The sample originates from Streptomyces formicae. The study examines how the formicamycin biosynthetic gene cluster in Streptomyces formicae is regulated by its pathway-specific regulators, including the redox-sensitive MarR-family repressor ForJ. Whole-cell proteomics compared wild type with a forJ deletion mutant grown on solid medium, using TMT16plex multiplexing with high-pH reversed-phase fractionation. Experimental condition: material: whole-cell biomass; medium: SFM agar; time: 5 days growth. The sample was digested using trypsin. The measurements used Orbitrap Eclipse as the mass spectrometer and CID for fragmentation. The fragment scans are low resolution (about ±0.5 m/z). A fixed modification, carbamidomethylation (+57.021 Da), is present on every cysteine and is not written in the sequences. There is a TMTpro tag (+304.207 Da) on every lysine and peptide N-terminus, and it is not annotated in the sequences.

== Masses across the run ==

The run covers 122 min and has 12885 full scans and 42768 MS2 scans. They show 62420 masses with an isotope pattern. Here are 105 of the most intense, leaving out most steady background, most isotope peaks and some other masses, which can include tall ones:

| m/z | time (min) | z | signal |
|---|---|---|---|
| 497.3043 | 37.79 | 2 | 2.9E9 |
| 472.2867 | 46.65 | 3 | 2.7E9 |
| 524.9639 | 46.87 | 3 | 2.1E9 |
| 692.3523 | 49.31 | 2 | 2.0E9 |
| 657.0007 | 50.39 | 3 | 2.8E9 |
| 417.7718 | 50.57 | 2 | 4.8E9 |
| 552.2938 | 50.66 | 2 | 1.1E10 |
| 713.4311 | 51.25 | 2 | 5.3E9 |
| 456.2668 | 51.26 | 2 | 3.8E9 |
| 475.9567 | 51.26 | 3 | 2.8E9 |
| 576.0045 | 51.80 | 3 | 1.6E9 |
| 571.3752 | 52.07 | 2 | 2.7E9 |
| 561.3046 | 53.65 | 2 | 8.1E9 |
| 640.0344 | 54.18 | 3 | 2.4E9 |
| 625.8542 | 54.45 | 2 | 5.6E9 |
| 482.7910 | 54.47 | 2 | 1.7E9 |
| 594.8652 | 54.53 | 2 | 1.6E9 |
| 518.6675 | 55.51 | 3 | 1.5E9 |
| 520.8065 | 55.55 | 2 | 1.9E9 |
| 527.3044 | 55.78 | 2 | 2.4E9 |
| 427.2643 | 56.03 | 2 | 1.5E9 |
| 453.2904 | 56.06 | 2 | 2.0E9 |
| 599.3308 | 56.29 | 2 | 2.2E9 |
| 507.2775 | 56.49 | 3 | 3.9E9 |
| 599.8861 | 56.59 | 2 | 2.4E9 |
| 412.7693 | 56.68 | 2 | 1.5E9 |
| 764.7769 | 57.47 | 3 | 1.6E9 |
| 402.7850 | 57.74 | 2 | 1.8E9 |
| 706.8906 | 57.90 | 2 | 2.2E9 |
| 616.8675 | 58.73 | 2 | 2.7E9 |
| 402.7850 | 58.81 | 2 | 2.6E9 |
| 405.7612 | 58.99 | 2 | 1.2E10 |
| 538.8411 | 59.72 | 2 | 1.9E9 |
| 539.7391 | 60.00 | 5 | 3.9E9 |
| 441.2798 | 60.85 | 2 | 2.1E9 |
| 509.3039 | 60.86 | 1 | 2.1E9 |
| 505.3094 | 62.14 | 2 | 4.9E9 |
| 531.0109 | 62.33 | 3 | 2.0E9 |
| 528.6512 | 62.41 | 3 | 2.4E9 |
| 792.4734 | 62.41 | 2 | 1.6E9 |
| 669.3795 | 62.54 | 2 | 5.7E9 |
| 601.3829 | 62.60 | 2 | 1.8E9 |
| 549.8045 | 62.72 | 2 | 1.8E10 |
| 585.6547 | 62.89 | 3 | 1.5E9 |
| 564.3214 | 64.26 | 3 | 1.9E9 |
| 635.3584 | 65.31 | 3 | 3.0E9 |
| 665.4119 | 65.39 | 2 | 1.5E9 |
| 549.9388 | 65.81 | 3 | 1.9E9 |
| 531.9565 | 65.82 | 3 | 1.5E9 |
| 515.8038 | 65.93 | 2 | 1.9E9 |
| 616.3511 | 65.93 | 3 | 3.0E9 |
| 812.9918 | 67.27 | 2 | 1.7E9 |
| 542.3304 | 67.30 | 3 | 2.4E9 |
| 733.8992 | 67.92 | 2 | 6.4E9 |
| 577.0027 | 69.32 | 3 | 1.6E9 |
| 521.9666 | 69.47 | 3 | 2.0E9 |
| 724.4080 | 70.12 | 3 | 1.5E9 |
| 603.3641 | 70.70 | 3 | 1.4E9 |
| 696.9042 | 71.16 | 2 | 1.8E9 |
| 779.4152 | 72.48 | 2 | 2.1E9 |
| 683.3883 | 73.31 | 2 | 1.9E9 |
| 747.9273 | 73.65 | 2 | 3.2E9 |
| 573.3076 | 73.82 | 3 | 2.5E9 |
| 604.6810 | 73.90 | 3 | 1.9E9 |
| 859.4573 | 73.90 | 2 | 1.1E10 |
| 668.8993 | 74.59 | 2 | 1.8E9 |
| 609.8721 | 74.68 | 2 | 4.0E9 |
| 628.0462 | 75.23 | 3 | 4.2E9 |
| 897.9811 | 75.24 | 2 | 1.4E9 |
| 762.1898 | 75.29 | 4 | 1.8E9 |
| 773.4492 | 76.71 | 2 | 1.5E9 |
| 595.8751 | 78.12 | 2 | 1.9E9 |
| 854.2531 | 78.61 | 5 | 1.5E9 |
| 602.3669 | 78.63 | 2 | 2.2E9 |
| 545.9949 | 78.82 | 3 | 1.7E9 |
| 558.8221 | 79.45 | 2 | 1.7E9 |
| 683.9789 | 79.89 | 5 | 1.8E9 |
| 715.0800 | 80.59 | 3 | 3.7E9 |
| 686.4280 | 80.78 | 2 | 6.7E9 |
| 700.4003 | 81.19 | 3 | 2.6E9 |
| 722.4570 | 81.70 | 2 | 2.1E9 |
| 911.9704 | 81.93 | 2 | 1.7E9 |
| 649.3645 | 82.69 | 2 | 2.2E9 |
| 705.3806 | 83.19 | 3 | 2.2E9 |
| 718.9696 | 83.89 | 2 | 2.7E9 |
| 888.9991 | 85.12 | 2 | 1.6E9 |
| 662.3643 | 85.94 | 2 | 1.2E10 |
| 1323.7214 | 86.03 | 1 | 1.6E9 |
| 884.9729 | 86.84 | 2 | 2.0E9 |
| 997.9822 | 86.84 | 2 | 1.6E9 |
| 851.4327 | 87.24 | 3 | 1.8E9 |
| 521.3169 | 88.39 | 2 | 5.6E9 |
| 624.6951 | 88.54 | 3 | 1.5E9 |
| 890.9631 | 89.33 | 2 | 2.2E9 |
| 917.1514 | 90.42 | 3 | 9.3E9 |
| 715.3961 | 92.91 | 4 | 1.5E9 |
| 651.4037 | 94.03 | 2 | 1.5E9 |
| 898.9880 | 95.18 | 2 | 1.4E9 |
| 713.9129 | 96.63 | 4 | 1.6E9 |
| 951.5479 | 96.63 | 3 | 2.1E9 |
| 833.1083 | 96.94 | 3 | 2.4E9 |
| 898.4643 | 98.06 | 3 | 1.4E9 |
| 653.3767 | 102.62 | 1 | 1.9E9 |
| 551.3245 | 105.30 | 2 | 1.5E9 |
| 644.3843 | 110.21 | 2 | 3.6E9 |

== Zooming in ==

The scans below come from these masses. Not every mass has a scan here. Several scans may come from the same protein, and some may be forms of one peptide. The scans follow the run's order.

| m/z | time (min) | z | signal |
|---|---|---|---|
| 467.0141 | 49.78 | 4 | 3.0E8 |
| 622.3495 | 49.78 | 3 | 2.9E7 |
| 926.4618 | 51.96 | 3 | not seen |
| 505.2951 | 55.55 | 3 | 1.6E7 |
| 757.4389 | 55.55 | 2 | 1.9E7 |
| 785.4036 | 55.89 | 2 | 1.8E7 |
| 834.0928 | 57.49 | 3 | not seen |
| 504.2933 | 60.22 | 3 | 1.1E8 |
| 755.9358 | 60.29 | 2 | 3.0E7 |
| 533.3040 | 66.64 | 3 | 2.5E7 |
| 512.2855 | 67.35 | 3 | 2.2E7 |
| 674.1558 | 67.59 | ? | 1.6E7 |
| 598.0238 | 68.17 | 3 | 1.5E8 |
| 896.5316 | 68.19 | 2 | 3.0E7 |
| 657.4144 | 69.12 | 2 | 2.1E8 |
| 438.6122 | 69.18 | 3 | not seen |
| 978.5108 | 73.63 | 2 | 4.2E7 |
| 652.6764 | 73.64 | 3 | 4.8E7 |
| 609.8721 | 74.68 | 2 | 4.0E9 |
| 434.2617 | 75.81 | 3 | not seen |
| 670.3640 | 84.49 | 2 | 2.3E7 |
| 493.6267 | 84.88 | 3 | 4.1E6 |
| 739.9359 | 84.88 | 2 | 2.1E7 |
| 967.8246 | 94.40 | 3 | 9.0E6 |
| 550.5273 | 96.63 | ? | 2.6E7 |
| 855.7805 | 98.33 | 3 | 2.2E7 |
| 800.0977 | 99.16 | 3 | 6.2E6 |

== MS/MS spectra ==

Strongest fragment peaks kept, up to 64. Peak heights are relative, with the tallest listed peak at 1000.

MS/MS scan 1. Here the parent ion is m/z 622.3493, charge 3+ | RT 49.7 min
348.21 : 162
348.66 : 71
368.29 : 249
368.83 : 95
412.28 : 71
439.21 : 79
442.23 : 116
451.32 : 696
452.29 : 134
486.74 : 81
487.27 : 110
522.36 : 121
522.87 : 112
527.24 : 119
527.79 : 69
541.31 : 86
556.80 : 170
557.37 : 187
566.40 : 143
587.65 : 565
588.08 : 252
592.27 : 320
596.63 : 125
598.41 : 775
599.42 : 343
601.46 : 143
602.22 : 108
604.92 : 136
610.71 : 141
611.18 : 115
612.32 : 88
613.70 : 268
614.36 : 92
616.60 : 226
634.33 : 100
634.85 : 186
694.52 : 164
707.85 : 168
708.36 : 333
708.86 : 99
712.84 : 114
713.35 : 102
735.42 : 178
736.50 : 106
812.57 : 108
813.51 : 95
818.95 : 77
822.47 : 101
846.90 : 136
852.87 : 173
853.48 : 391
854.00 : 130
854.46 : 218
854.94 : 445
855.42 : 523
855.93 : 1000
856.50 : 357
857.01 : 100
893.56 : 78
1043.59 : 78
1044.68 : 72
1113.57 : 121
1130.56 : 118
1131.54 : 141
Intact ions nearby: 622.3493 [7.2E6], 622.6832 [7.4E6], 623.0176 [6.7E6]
Fragment annotation: 451.32 = y1+ | 598.41 = y2+ | 735.42 = y3+ | 368.29 = y3++ | 822.47 = y4+ | 893.56 = y5+ | 527.24 = y6++ | 712.84 = y10++ | 442.23 = b1+ | 541.31 = b2+ | 713.35 = b4+ | 812.57 = b5+ | 487.27 = b6++ | 1043.59 = b7+ | 522.36 = b7++ | 1130.56 = b8+ | 634.33 = b9++ | 708.36 = b10++ | 616.60 = prec-H2O+++ | 452.29 = y1+ iso1 | 599.42 = y2+ iso1 | 736.50 = y3+ iso1
Ranked matches:
- HVATVCASHFK 0.99

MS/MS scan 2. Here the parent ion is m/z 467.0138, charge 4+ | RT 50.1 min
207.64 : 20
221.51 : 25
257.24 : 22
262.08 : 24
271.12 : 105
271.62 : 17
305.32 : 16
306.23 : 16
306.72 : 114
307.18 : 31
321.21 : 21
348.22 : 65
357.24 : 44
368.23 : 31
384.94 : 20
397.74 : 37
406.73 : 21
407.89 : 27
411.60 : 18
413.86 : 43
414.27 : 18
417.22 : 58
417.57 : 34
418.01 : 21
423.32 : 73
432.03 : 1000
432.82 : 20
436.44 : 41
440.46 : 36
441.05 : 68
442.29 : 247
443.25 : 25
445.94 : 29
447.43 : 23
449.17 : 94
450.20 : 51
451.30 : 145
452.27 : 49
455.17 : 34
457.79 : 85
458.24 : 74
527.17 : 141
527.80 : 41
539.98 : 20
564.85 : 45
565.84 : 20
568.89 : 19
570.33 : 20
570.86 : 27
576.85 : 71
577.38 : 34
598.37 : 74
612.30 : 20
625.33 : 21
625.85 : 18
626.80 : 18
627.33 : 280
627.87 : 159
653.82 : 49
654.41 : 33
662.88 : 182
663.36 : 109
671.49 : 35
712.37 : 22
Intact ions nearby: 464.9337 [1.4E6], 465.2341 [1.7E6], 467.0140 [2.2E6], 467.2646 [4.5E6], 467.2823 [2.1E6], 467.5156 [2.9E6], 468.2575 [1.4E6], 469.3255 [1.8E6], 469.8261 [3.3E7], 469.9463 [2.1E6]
Same neutral mass as scan 1, at another charge and at about the same time. Recurring here: that scan's b1+, y1+, y2+ and y6++.
Fragment annotation: 451.30 = y1+ | 598.37 = y2+ | 527.17 = y6++ | 627.33 = y8++ | 662.88 = y9++ | 442.29 = b1+ | 271.12 = b2++ | 612.30 = b3+ | 306.72 = b3++ | 443.25 = b1+ iso1 | 452.27 = y1+ iso1
Ranked matches:
- HVATVCASHFK 0.99

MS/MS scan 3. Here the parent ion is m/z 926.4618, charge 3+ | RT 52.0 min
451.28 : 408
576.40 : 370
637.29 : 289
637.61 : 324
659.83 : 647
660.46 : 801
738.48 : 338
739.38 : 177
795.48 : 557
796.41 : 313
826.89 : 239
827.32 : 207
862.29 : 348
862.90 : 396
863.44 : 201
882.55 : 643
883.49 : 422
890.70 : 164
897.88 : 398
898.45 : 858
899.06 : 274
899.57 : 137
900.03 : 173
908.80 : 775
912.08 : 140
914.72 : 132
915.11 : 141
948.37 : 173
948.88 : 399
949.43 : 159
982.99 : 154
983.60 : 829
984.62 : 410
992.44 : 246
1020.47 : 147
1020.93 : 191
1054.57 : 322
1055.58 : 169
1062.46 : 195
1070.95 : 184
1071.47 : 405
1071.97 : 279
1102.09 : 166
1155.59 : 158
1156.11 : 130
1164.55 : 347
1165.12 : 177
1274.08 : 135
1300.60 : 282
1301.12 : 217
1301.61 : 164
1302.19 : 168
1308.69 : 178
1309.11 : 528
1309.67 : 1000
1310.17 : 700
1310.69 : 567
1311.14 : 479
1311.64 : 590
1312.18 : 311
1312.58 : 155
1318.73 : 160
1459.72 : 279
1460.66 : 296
Fragment annotation: 451.28 = y1+ | 637.61 = y2+ | 738.48 = y3+ | 795.48 = y4+ | 882.55 = y5+ | 983.60 = y6+ | 1054.57 = y7+ | 1459.72 = y11+ | 576.40 = b2+ | 1318.73 = b9+ | 659.83 = b9++ | 826.89 = b12++ | 862.90 = b13++ | 897.88 = b14++ | 948.88 = b15++ | 992.44 = b16++ | 1020.93 = b17++ | 1071.47 = b18++ | 1300.60 = b9-H2O+ | 982.99 = b16-H2O++ | 739.38 = y3+ iso1 | 796.41 = y4+ iso1 | 883.49 = y5+ iso1 | 984.62 = y6+ iso1 | 1055.58 = y7+ iso1 | 1460.66 = y11+ iso1
Ranked matches:
- RDGTNVQQDSSCAATSGTWK 0.99

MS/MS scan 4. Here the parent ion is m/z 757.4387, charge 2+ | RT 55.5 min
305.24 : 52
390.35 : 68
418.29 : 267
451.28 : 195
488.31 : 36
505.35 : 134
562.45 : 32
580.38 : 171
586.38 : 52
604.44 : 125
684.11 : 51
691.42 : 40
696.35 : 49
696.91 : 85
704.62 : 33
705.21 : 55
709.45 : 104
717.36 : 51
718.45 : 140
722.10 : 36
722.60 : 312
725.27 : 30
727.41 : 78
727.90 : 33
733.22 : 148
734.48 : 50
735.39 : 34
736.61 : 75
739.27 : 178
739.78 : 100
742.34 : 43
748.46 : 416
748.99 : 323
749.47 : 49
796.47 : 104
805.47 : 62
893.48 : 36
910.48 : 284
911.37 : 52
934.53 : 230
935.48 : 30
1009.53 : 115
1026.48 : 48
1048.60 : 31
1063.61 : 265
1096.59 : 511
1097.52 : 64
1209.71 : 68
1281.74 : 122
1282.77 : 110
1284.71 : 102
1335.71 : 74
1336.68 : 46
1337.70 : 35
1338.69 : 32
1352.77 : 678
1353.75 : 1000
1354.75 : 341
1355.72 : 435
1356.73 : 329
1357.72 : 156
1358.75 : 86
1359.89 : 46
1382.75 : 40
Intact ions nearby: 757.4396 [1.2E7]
Fragment annotation: 451.28 = y1+ | 580.38 = y2+ | 709.45 = y3+ | 796.47 = y4+ | 910.48 = y5+ | 1009.53 = y6+ | 1096.59 = y7+ | 418.29 = b1+ | 505.35 = b2+ | 604.44 = b3+ | 718.45 = b4+ | 805.47 = b5+ | 934.53 = b6+ | 1063.61 = b7+ | 562.45 = y2-H2O+ | 691.42 = y3-H2O+ | 893.48 = y5-NH3+ | 488.31 = b2-NH3+ | 586.38 = b3-H2O+ | 390.35 = a1+ | 748.46 = prec-H2O++ | 911.37 = y5+ iso1 | 935.48 = b6+ iso1 | 1097.52 = y7+ iso1
Ranked matches:
- LSVNSEEK 0.99

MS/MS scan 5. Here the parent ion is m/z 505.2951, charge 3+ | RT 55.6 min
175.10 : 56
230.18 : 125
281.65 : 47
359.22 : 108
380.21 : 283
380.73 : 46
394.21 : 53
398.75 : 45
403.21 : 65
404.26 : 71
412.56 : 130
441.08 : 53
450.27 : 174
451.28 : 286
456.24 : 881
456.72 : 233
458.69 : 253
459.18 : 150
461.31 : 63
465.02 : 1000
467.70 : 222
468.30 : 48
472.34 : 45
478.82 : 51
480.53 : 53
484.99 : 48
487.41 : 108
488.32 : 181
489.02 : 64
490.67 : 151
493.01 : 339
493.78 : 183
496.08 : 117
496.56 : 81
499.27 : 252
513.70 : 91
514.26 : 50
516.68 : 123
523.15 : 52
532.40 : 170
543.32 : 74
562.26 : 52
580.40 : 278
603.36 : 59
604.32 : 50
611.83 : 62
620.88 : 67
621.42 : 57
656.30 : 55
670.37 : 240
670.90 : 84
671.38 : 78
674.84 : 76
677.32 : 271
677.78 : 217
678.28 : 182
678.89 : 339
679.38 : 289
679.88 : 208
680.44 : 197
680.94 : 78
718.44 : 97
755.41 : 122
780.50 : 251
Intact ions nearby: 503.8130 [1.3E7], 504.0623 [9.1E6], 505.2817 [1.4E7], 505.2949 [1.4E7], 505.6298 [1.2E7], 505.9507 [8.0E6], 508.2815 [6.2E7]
Same neutral mass as scan 4, at another charge and at about the same time. Recurring here: that scan's b4+, y1+ and y2+.
Fragment annotation: 451.28 = y1+ | 580.40 = y2+ | 398.75 = y4++ | 456.24 = y5++ | 718.44 = b4+ | 403.21 = b5++ | 467.70 = b6++ | 532.40 = b7++ | 562.26 = y2-H2O+ | 487.41 = b2-H2O+
Ranked matches:
- LSVNSEEK 0.95

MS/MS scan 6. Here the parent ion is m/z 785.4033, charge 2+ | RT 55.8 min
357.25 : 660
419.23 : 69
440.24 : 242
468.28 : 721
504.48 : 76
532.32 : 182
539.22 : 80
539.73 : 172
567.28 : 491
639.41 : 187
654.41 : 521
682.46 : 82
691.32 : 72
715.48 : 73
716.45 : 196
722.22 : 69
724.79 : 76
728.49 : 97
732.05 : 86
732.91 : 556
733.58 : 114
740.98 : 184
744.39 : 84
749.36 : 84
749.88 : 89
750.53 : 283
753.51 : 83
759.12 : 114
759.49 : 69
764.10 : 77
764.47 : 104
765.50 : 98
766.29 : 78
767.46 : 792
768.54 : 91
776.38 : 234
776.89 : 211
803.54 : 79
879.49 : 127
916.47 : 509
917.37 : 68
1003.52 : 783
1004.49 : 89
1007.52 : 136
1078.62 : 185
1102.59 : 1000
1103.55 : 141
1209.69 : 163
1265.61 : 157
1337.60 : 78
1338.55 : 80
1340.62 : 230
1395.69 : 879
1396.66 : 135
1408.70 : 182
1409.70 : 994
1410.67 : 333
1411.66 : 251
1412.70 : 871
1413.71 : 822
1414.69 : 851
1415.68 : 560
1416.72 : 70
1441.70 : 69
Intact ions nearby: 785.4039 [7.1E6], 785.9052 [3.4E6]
Fragment annotation: 691.32 = y6+ | 916.47 = y8+ | 1003.52 = y9+ | 1102.59 = y10+ | 468.28 = b1+ | 567.28 = b2+ | 654.41 = b3+ | 879.49 = b5+ | 1007.52 = b6+ | 1078.62 = b7+ | 1209.69 = b8+ | 1395.69 = b10+ | 733.58 = b4-H2O+ | 440.24 = a1+ | 776.38 = prec-H2O++ | 917.37 = y8+ iso1 | 1004.49 = y9+ iso1 | 1103.55 = y10+ iso1 | 1396.66 = b10+ iso1
Ranked matches:
- YVSPQQAMADR 0.99

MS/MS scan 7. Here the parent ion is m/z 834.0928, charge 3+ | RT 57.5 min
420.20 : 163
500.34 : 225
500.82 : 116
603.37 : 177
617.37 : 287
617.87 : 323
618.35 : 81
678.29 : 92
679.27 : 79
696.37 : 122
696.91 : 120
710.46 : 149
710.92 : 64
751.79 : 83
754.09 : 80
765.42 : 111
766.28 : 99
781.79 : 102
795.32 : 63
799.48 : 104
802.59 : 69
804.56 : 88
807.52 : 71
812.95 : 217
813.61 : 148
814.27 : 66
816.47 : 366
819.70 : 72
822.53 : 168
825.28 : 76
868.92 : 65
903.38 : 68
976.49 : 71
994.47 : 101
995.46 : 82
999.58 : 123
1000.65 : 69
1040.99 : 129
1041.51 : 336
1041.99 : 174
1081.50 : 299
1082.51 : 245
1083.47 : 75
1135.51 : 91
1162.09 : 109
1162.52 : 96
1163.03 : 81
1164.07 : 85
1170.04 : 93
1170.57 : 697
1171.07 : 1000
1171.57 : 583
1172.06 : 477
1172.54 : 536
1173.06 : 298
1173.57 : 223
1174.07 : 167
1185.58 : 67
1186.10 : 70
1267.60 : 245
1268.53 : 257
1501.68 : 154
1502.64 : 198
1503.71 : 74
Fragment annotation: 678.29 = y6+ | 765.42 = y7+ | 994.47 = y9+ | 1081.50 = y10+ | 1267.60 = y11+ | 1501.68 = y13+ | 751.79 = y13++ | 825.28 = y14++ | 1041.51 = y15++ | 420.20 = b1+ | 999.58 = b3+ | 500.34 = b3++ | 617.37 = b5++ | 710.46 = b6++ | 754.09 = b7++ | 804.56 = b8++ | 868.92 = b9++ | 1164.07 = b15++ | 603.37 = y5-H2O+ | 1000.65 = b3+ iso1 | 1082.51 = y10+ iso1
Ranked matches:
- DKFPHWSTQSGACNTR 0.99

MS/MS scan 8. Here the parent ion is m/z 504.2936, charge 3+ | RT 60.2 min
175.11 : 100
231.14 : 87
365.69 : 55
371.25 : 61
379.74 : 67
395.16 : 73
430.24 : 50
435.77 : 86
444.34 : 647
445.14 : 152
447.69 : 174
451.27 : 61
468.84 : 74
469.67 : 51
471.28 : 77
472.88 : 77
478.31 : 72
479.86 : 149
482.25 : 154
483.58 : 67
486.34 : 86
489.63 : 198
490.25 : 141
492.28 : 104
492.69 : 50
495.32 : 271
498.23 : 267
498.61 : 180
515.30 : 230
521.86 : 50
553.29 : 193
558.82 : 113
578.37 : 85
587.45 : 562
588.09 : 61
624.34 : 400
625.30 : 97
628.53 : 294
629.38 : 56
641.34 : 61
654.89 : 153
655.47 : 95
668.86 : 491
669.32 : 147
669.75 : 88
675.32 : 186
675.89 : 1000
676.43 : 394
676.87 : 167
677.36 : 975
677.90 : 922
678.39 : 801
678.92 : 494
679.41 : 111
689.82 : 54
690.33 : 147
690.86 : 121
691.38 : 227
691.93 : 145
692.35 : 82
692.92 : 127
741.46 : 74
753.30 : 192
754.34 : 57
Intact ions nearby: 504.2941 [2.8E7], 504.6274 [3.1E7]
Fragment annotation: 175.11 = y1+ | 395.16 = y3+ | 482.25 = y4+ | 553.29 = y5+ | 624.34 = y6+ | 753.30 = y7+ | 490.25 = y9++ | 231.14 = b1++ | 379.74 = b4++ | 444.34 = b5++ | 479.86 = b6++ | 558.82 = b8++ | 587.45 = b9++ | 668.86 = b10++ | 741.46 = b4-NH3+ | 515.30 = b7++ or b2-NH3+ | 498.61 = prec-H2O+++ | 625.30 = y6+ iso1 | 754.34 = y7+ iso1
Ranked matches:
- RAILEAASGYR 0.99

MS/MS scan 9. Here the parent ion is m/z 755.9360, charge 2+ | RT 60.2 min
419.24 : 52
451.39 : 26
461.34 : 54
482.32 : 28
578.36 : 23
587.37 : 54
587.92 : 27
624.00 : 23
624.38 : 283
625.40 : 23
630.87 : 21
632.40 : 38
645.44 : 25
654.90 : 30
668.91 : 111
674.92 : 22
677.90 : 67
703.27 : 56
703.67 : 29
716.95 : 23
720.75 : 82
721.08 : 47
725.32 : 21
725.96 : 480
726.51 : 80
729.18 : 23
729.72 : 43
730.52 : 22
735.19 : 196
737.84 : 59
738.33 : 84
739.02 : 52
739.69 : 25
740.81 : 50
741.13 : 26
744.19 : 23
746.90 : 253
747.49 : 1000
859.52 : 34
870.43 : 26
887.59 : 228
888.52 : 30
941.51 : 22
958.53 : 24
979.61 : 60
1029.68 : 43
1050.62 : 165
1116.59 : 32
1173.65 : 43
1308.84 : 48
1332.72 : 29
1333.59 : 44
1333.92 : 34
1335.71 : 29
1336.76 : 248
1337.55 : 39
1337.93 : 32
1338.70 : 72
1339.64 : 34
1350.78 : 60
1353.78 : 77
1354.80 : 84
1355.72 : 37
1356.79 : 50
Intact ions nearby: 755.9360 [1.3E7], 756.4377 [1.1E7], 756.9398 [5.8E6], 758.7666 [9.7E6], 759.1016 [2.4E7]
Same neutral mass as scan 8, at another charge and at about the same time. The peaks in common include that scan's b10++, y4+ and y6+.
Fragment annotation: 482.32 = y4+ | 624.38 = y6+ | 979.61 = y9+ | 1050.62 = y10+ | 461.34 = b1+ | 645.44 = b3+ | 887.59 = b5+ | 1029.68 = b7+ | 1173.65 = b9+ | 1336.76 = b10+ | 668.91 = b10++ | 1308.84 = a10+ | 746.90 = prec-H2O++ | 625.40 = y6+ iso1 | 888.52 = b5+ iso1
Ranked matches:
- RAILEAASGYR 0.99

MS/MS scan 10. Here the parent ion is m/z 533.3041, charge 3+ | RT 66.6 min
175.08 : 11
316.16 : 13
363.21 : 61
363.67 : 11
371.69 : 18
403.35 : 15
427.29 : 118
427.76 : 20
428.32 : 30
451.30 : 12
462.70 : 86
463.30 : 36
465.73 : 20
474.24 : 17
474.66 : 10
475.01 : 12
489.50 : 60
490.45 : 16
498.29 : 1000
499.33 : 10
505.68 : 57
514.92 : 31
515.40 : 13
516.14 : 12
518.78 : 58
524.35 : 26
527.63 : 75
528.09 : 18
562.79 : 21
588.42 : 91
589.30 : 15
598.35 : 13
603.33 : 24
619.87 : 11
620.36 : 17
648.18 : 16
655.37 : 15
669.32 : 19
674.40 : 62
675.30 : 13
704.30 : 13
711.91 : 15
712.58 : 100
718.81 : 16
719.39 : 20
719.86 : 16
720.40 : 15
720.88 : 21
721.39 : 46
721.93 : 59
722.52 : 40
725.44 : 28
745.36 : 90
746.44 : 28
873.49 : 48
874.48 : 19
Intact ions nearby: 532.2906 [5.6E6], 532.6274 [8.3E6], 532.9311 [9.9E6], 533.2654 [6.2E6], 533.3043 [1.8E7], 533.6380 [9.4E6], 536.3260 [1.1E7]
Fragment annotation: 603.33 = y5+ | 674.40 = y6+ | 745.36 = y7+ | 873.49 = y8+ | 505.68 = y9++ | 588.42 = b3+ | 725.44 = b4+ | 363.21 = b4++ | 427.29 = b5++ | 462.70 = b6++ | 498.29 = b7++ | 562.79 = b8++ | 712.58 = b11++ | 589.30 = b3+ iso1 | 675.30 = y6+ iso1 | 746.44 = y7+ iso1 | 874.48 = y8+ iso1
Ranked matches:
- ALVHQAAEALDR 0.99

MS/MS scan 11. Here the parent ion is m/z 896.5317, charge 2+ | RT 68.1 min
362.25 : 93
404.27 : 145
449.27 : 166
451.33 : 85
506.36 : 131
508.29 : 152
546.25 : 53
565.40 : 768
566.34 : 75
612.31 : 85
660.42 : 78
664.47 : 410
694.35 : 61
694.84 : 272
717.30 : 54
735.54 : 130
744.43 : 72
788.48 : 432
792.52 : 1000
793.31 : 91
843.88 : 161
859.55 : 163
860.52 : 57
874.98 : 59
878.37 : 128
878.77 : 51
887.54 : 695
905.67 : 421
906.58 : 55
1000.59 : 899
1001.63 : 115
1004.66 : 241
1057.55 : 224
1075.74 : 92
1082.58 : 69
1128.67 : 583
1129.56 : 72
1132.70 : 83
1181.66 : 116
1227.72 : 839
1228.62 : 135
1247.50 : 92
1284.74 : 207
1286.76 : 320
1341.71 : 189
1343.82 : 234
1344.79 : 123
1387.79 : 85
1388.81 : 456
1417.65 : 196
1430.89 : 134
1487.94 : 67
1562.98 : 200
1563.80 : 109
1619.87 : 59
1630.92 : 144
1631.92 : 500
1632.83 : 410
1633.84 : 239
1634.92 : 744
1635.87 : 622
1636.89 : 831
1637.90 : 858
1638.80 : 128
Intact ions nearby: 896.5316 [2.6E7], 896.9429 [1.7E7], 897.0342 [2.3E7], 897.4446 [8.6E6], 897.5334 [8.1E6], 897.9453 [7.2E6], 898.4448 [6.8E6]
Fragment annotation: 451.33 = y1+ | 508.29 = y2+ | 565.40 = y3+ | 664.47 = y4+ | 735.54 = y5+ | 792.52 = y6+ | 905.67 = y7+ | 1004.66 = y8+ | 1075.74 = y9+ | 1132.70 = y10+ | 1286.76 = y12+ | 1343.82 = y13+ | 1430.89 = y14+ | 362.25 = b1+ | 449.27 = b2+ | 506.36 = b3+ | 660.42 = b5+ | 717.30 = b6+ | 788.48 = b7+ | 1000.59 = b9+ | 1057.55 = b10+ | 1128.67 = b11+ | 1227.72 = b12+ | 1284.74 = b13+ | 1341.71 = b14+ | 859.55 = a8+ | 566.34 = y3+ iso1 | 906.58 = y7+ iso1 | 1001.63 = b9+ iso1 | 1129.56 = b11+ iso1 | 1228.62 = b12+ iso1 | 1344.79 = y13+ iso1
Ranked matches:
- GSGPGGAVLGAVGGK 0.99

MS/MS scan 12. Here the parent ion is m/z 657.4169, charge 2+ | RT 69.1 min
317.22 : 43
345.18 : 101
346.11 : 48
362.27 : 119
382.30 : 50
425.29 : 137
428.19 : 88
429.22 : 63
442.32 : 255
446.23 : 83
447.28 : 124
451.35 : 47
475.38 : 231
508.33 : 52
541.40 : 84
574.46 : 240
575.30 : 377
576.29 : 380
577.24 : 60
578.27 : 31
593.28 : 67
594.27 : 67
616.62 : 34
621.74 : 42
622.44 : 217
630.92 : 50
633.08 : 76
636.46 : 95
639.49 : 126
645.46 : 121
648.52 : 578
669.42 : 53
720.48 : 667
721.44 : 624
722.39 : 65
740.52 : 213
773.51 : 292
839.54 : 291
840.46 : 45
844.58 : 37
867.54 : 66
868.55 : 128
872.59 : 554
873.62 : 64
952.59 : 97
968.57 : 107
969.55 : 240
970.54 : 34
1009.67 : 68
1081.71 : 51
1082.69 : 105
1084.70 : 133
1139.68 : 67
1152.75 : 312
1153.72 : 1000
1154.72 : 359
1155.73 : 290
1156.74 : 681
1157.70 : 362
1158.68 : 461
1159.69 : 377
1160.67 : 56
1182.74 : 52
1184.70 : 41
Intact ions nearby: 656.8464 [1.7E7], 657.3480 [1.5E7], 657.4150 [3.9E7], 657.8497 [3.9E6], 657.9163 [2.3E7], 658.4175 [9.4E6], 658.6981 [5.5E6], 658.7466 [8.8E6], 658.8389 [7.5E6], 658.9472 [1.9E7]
Fragment annotation: 345.18 = y3+ | 442.32 = y4+ | 541.40 = y5+ | 669.42 = y6+ | 740.52 = y7+ | 839.54 = y8+ | 952.59 = y9+ | 362.27 = b1+ | 475.38 = b2+ | 574.46 = b3+ | 645.46 = b4+ | 773.51 = b5+ | 872.59 = b6+ | 969.55 = b7+ | 1082.69 = b8+ | 1139.68 = b9+ | 425.29 = y4-NH3+ | 447.28 = a2+ | 844.58 = a6+ | 648.52 = prec-H2O++ | 840.46 = y8+ iso1 | 873.62 = b6+ iso1 | 970.54 = b7+ iso1
Ranked matches:
- GIVAQVPLGR 0.99

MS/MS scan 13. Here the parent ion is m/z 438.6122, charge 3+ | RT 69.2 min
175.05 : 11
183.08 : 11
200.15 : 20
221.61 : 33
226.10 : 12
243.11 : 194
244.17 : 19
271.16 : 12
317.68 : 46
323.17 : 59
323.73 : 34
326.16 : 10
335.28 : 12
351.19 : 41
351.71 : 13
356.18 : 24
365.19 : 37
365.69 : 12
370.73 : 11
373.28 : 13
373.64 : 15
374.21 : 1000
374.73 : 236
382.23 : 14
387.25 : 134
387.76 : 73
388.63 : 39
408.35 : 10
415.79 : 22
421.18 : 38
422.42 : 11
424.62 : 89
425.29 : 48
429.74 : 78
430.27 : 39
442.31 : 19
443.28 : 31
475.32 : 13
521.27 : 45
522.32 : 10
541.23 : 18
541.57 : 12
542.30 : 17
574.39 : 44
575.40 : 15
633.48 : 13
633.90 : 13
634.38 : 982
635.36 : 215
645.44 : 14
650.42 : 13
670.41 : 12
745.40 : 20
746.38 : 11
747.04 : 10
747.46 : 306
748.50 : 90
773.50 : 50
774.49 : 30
Fragment annotation: 221.61 = y4++ | 574.39 = b3+ | 773.50 = b5+ | 387.25 = b5++ | 425.29 = y4-NH3+ | 575.40 = b3+ iso1 | 774.49 = b5+ iso1
Ranked matches:
- GIVAQVPLGR 0.90

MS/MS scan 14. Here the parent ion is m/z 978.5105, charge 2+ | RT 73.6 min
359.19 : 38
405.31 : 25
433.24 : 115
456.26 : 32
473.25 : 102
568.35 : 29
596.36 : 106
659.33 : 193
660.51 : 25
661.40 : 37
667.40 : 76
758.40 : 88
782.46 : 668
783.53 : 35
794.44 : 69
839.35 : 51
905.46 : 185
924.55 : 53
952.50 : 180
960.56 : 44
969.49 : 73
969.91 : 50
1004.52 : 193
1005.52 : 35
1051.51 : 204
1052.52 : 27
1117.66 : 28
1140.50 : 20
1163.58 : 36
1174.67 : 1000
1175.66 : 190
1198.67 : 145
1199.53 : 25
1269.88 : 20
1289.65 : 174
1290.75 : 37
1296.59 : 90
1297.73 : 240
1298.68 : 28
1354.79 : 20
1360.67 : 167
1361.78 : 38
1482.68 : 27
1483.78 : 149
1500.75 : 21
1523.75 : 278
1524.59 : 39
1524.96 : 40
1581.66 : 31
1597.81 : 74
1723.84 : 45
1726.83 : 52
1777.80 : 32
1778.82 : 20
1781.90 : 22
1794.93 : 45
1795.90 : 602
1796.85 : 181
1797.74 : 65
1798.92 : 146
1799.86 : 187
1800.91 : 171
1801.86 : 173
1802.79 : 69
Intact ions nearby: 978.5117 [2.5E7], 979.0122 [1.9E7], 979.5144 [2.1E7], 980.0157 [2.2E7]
Fragment annotation: 359.19 = y3+ | 473.25 = y4+ | 659.33 = y6+ | 758.40 = y7+ | 905.46 = y8+ | 1004.52 = y9+ | 1117.66 = y10+ | 1174.67 = y11+ | 1289.65 = y12+ | 1360.67 = y13+ | 1523.75 = y14+ | 433.24 = b1+ | 596.36 = b2+ | 667.40 = b3+ | 782.46 = b4+ | 839.35 = b5+ | 952.50 = b6+ | 1051.51 = b7+ | 1198.67 = b8+ | 1297.73 = b9+ | 1354.79 = b10+ | 1483.78 = b11+ | 1597.81 = b12+ | 1781.90 = b14+ | 456.26 = y4-NH3+ | 405.31 = a1+ | 568.35 = a2+ | 924.55 = a6+ | 969.49 = prec-H2O++ | 660.51 = y6+ iso1 | 783.53 = b4+ iso1 | 1005.52 = y9+ iso1 | 1052.52 = b7+ iso1 | 1175.66 = y11+ iso1 | 1199.53 = b8+ iso1 | 1290.75 = y12+ iso1 | 1298.68 = b9+ iso1 | 1361.78 = y13+ iso1 | 1524.59 = y14+ iso1
Ranked matches:
- QYADGIVFVGENPSR 0.99

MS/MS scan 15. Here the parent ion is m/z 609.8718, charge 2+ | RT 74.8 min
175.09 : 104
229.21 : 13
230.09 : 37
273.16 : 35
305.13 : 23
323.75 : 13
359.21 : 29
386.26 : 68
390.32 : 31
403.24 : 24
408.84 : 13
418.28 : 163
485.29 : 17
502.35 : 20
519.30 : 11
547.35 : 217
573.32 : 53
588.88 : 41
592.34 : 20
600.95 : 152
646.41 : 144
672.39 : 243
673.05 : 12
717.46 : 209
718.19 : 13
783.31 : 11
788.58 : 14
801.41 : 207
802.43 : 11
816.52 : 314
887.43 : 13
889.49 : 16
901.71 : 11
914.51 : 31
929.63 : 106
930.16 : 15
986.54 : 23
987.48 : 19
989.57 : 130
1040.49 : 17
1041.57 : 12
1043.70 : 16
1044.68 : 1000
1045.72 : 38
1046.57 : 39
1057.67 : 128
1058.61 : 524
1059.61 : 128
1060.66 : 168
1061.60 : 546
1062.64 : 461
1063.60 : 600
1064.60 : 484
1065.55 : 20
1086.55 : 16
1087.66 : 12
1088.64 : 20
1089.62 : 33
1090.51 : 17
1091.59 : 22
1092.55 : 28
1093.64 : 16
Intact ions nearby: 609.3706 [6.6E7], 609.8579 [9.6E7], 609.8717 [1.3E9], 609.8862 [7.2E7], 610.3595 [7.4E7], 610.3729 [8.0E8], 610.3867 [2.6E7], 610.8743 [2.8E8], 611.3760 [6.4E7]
Fragment annotation: 175.09 = y1+ | 403.24 = y3+ | 502.35 = y4+ | 573.32 = y5+ | 672.39 = y6+ | 801.41 = y7+ | 418.28 = b1+ | 547.35 = b2+ | 646.41 = b3+ | 717.46 = b4+ | 816.52 = b5+ | 929.63 = b6+ | 1044.68 = b7+ | 273.16 = y2-NH3+ | 386.26 = y3-NH3+ | 390.32 = a1+ | 600.95 = prec-H2O++ | 802.43 = y7+ iso1 | 1045.72 = b7+ iso1
Ranked matches:
- LEVAVLDR 0.99

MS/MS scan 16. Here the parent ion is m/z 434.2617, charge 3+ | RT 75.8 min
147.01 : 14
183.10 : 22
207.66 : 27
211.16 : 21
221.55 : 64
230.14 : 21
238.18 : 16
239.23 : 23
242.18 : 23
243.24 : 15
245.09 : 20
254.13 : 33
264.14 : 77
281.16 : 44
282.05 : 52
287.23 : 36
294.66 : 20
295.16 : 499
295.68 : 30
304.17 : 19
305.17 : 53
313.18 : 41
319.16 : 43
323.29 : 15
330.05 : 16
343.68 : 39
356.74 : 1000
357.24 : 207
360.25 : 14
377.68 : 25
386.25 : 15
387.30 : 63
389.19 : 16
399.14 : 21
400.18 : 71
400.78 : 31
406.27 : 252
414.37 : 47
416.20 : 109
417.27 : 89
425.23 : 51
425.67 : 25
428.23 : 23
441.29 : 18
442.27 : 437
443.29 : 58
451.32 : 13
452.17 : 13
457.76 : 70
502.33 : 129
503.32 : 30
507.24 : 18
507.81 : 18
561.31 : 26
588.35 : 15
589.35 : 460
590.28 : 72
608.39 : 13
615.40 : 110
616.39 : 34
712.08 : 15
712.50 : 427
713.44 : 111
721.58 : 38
Fragment annotation: 387.30 = y3+ | 502.33 = y4+ | 615.40 = y5+ | 712.50 = y6+ | 356.74 = y6++ | 442.27 = b1+ | 589.35 = b2+ | 295.16 = b2++ | 457.76 = b5++ | 414.37 = a1+ | 443.29 = b1+ iso1 | 503.32 = y4+ iso1 | 590.28 = b2+ iso1 | 616.39 = y5+ iso1 | 713.44 = y6+ iso1
Ranked matches:
- HFPLDVLR 0.99

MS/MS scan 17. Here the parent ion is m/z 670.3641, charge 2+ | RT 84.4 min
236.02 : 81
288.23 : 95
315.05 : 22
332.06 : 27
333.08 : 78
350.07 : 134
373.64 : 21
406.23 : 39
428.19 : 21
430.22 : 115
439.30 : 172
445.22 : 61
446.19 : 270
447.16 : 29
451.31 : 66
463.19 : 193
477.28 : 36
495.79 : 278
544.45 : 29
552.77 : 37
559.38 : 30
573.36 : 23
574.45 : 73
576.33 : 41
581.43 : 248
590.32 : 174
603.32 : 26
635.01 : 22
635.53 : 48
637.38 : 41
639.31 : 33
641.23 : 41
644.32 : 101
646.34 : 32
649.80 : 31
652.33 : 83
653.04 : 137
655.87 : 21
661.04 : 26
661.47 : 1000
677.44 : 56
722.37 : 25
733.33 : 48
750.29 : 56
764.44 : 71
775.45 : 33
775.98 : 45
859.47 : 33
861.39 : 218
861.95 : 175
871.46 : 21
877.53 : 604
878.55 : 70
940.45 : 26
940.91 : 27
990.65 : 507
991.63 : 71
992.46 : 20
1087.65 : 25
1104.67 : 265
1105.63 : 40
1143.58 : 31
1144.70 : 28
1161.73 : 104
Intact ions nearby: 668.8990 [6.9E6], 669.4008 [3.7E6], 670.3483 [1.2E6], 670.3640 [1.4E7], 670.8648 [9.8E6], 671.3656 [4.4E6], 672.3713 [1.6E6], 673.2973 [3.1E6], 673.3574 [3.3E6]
Fragment annotation: 236.02 = y2+ | 350.07 = y3+ | 463.19 = y4+ | 576.33 = y5+ | 750.29 = y7+ | 406.23 = b1+ | 477.28 = b2+ | 590.32 = b3+ | 677.44 = b4+ | 764.44 = b5+ | 877.53 = b6+ | 990.65 = b7+ | 1104.67 = b8+ | 1161.73 = b9+ | 332.06 = y3-H2O+ | 333.08 = y3-NH3+ | 445.22 = y4-H2O+ | 446.19 = y4-NH3+ | 646.34 = y6-NH3+ | 733.33 = y7-NH3+ | 859.47 = b6-H2O+ | 1087.65 = b8-NH3+ | 1143.58 = b9-H2O+ | 661.47 = prec-H2O++ | 447.16 = y4-NH3+ iso1 | 878.55 = b6+ iso1 | 991.63 = b7+ iso1 | 1105.63 = b8+ iso1
Ranked matches:
- TALSSILNGC 0.99

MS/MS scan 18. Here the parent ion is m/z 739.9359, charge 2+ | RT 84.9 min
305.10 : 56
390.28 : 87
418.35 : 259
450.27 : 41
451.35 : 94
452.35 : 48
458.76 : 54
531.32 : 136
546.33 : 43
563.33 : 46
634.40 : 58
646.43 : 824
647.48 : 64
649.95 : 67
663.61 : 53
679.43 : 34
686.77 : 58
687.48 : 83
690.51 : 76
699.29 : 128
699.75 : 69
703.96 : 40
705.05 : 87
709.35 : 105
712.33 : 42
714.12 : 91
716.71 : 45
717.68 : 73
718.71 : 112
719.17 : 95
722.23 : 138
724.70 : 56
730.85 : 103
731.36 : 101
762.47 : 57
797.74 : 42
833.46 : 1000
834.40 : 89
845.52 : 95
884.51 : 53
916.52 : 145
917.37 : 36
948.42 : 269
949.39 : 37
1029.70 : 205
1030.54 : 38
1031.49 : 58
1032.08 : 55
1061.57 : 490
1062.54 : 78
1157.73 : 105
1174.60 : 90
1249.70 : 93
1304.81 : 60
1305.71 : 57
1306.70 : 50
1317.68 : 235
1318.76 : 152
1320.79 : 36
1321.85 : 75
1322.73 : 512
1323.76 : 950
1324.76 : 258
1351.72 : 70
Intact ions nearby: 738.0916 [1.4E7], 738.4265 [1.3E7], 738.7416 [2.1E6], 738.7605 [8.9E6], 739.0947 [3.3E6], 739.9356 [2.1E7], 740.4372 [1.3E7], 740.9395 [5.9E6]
Fragment annotation: 450.27 = y3+ | 563.33 = y4+ | 634.40 = y5+ | 762.47 = y6+ | 833.46 = y7+ | 948.42 = y8+ | 1061.57 = y9+ | 418.35 = b1+ | 646.43 = b3+ | 845.52 = b5+ | 916.52 = b6+ | 1029.70 = b7+ | 1157.73 = b8+ | 1304.81 = b9+ | 305.10 = y2-NH3+ | 546.33 = y4-NH3+ | 699.29 = b4-H2O+ | 390.28 = a1+ | 531.32 = b2+ or y9++ | 730.85 = prec-H2O++ | 647.48 = b3+ iso1 | 834.40 = y7+ iso1 | 917.37 = b6+ iso1 | 949.39 = y8+ iso1 | 1030.54 = b7+ iso1 | 1062.54 = y9+ iso1 | 1305.71 = b9+ iso1
Ranked matches:
- LLDAQALQFR 0.99

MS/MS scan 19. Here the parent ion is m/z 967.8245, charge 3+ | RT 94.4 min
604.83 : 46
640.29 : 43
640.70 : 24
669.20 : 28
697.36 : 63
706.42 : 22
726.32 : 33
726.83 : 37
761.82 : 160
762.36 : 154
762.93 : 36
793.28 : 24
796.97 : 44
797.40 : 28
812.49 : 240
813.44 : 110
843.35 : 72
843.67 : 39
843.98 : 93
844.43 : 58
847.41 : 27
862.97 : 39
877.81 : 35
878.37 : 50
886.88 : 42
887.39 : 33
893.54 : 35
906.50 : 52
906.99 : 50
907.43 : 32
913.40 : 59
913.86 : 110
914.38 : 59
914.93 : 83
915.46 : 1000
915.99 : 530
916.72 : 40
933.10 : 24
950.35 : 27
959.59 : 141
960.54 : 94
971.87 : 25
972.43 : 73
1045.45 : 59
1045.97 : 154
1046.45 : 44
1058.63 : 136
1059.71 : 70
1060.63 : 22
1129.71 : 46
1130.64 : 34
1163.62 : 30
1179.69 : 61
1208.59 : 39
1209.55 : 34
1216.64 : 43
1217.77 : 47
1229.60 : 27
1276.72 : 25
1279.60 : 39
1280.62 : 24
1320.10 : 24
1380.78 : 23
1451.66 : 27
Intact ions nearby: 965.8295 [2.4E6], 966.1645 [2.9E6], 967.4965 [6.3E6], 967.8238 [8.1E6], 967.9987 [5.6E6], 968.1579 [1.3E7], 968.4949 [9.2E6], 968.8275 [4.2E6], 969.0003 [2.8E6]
Fragment annotation: 812.49 = y8+ | 959.59 = y9+ | 1058.63 = y10+ | 1129.71 = y11+ | 1216.64 = y12+ | 847.41 = y17++ | 893.54 = b5+ | 1208.59 = b8+ | 1279.60 = b9+ | 1451.66 = b11+ | 761.82 = b12++ | 913.86 = b15-H2O++ or b15-NH3++ | 813.44 = y8+ iso1 | 960.54 = y9+ iso1 | 1059.71 = y10+ iso1 | 1130.64 = y11+ iso1 | 1209.55 = b8+ iso1 | 1280.62 = b9+ iso1
Ranked matches:
- DNYPVDEAAGDAYSAVFPGIVTVAR 0.90

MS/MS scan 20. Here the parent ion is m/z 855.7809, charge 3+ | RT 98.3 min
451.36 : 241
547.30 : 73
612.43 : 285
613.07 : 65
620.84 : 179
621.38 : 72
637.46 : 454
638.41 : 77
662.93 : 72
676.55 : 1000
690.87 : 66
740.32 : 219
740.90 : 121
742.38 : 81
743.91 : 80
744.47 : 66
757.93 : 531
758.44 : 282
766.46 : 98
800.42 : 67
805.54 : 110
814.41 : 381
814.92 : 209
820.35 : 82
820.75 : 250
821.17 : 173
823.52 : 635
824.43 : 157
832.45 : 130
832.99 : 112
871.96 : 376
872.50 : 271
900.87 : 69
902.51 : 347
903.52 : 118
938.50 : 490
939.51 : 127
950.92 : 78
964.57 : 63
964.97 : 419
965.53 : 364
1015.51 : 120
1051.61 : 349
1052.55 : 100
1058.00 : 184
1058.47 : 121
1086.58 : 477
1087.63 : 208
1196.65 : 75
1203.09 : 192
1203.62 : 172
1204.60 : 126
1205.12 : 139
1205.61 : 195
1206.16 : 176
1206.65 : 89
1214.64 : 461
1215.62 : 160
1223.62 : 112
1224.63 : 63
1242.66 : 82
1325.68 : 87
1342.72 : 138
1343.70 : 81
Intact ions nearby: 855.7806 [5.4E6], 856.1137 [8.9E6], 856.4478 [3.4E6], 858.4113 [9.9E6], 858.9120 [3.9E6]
Fragment annotation: 451.36 = y1+ | 637.46 = y2+ | 766.46 = y3+ | 823.52 = y4+ | 938.50 = y5+ | 1051.61 = y6+ | 1214.64 = y7+ | 1342.72 = y8+ | 740.32 = y9++ | 832.45 = y11++ | 902.51 = b5+ | 1015.51 = b6+ | 1086.58 = b7+ | 1223.62 = b8+ | 612.43 = b8++ | 676.55 = b9++ | 757.93 = b10++ | 814.41 = b11++ | 871.96 = b12++ | 964.97 = b14++ | 1058.00 = b15++ | 1196.65 = y7-H2O+ | 1325.68 = y8-NH3+ | 662.93 = y8-H2O++ | 1205.61 = b8-H2O+ | 805.54 = b11-H2O++ or y4-H2O+ | 638.41 = y2+ iso1 | 824.43 = y4+ iso1 | 903.52 = b5+ iso1 | 939.51 = y5+ iso1 | 1052.55 = y6+ iso1 | 1215.62 = y7+ iso1 | 1224.63 = b8+ iso1 | 1343.70 = y8+ iso1
Ranked matches:
- SFFTDLAHQYIDGEWK 0.99

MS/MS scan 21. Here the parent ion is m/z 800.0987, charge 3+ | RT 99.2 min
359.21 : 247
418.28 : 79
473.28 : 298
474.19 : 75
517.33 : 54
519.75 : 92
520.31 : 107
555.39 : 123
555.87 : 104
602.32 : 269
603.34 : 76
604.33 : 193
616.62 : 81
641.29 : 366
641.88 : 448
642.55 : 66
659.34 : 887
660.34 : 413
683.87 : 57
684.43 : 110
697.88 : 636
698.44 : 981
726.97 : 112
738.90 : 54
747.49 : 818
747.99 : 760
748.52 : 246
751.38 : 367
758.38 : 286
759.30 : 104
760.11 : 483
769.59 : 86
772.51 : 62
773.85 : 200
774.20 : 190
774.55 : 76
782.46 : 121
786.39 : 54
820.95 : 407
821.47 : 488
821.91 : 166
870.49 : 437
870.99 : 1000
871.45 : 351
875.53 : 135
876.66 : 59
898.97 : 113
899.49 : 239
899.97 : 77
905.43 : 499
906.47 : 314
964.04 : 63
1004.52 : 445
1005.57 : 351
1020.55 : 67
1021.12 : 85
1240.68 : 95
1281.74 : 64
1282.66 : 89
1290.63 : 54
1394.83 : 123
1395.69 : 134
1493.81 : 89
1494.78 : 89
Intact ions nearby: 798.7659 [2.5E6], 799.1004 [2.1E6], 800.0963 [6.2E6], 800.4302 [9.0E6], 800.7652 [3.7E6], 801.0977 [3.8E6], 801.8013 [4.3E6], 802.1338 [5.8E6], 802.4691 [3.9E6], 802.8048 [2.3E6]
Relative to scan 14, the neutral mass is about 442.27 Da heavier. Shared peaks include scan 14's y3+, y4+, y6+, y7+, y8+ and y9+. Moved by the same mass: scan 14's b1+ to 875.53 (b5+ here), b5+ to 1281.74 (b9+ here), b6+ to 1394.83 (b10+ here), b7+ to 1493.81 (b11+ here).
Fragment annotation: 359.21 = y3+ | 473.28 = y4+ | 602.32 = y5+ | 659.34 = y6+ | 758.38 = y7+ | 905.43 = y8+ | 1004.52 = y9+ | 418.28 = b1+ | 517.33 = b2+ | 875.53 = b5+ | 555.39 = b7++ | 1281.74 = b9+ | 641.29 = b9++ | 1394.83 = b10+ | 697.88 = b10++ | 1493.81 = b11+ | 820.95 = b12++ | 870.49 = b13++ | 899.49 = b14++ | 747.49 = b4+ or b11++ | 474.19 = y4+ iso1 | 603.34 = y5+ iso1 | 660.34 = y6+ iso1 | 759.30 = y7+ iso1 | 876.66 = b5+ iso1 | 906.47 = y8+ iso1 | 1005.57 = y9+ iso1 | 1395.69 = b10+ iso1 | 1494.78 = b11+ iso1
Ranked matches:
- LVVMQYADGIVFVGENPSR 0.99

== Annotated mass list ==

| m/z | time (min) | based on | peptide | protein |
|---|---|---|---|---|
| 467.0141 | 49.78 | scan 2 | HVATVCASHFK | Aldehyde dehydrogenase (A0A291QDC7) |
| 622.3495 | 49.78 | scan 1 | HVATVCASHFK | Aldehyde dehydrogenase (A0A291QDC7) |
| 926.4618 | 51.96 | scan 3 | RDGTNVQQDSSCAATSGTWK | Putative secreted protein (A0A291Q7G2) |
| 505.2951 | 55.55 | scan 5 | LSVNSEEK | Putative secreted protein (A0A291Q7G2) |
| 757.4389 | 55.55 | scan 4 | LSVNSEEK | Putative secreted protein (A0A291Q7G2) |
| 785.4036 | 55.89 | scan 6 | YVSPQQAMADR | prcA |
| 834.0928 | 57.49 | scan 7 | DKFPHWSTQSGACNTR | Putative secreted protein (A0A291Q7G2) |
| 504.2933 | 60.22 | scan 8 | RAILEAASGYR | rplT |
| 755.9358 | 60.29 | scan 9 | RAILEAASGYR | rplT |
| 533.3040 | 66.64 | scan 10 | ALVHQAAEALDR | Branched-chain acyl-CoA dehydrogenase (A0A291QME5) |
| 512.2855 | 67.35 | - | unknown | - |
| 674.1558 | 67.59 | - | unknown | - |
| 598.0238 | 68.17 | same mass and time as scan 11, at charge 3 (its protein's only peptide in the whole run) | GSGPGGAVLGAVGGK | Putative hydrolase (A0A291QD76) (rests on one peptide) |
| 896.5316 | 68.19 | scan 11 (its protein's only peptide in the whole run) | GSGPGGAVLGAVGGK | Putative hydrolase (A0A291QD76) (rests on one peptide) |
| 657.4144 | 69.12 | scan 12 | GIVAQVPLGR | 3-oxoacyl-[acyl-carrier-protein] reductase (A0A291Q5D0) |
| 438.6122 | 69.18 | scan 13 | GIVAQVPLGR | 3-oxoacyl-[acyl-carrier-protein] reductase (A0A291Q5D0) |
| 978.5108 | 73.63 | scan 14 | QYADGIVFVGENPSR | prcA |
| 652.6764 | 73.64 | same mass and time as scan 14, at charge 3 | QYADGIVFVGENPSR | prcA |
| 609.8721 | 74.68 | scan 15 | LEVAVLDR | prcA |
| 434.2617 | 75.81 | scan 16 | HFPLDVLR | Branched-chain acyl-CoA dehydrogenase (A0A291QME5) |
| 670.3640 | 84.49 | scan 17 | TALSSILNGC | Putative secreted protein (A0A291Q7G2) |
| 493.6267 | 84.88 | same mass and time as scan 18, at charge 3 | LLDAQALQFR | Branched-chain acyl-CoA dehydrogenase (A0A291QME5) |
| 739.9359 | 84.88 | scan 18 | LLDAQALQFR | Branched-chain acyl-CoA dehydrogenase (A0A291QME5) |
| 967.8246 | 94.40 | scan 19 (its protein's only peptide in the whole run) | DNYPVDEAAGDAYSAVFPGIVTVAR | S-adenosyl methyltransferase (A0A291QKR7) (rests on one peptide) |
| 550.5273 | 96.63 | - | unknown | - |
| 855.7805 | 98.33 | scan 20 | SFFTDLAHQYIDGEWK | Aldehyde dehydrogenase (A0A291QDC7) |
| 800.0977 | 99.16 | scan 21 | LVVMQYADGIVFVGENPSR | prcA |

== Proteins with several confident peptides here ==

- Scans 1, 2 and 20: 2 peptides of Aldehyde dehydrogenase (KY5_4437, A0A291QDC7). These scans cover residues 2-17 and 238-248 of its 485 residues.
- Scans 3, 4, 5, 7 and 17: 4 peptides of Putative secreted protein (KY5_2415, A0A291Q7G2). These scans cover residues 65-80, 86-105 and 198-215 of its 215 residues.
- Scans 6, 14, 15 and 21: 4 peptides of Proteasome subunit alpha (prcA, A0A291Q4N4). These scans cover residues 6-16, 30-48 and 203-210 of its 261 residues.
- Scans 10, 16 and 18: 3 peptides of Branched-chain acyl-CoA dehydrogenase (KY5_7615, A0A291QME5). These scans cover residues 41-48, 278-287 and 300-311 of its 386 residues.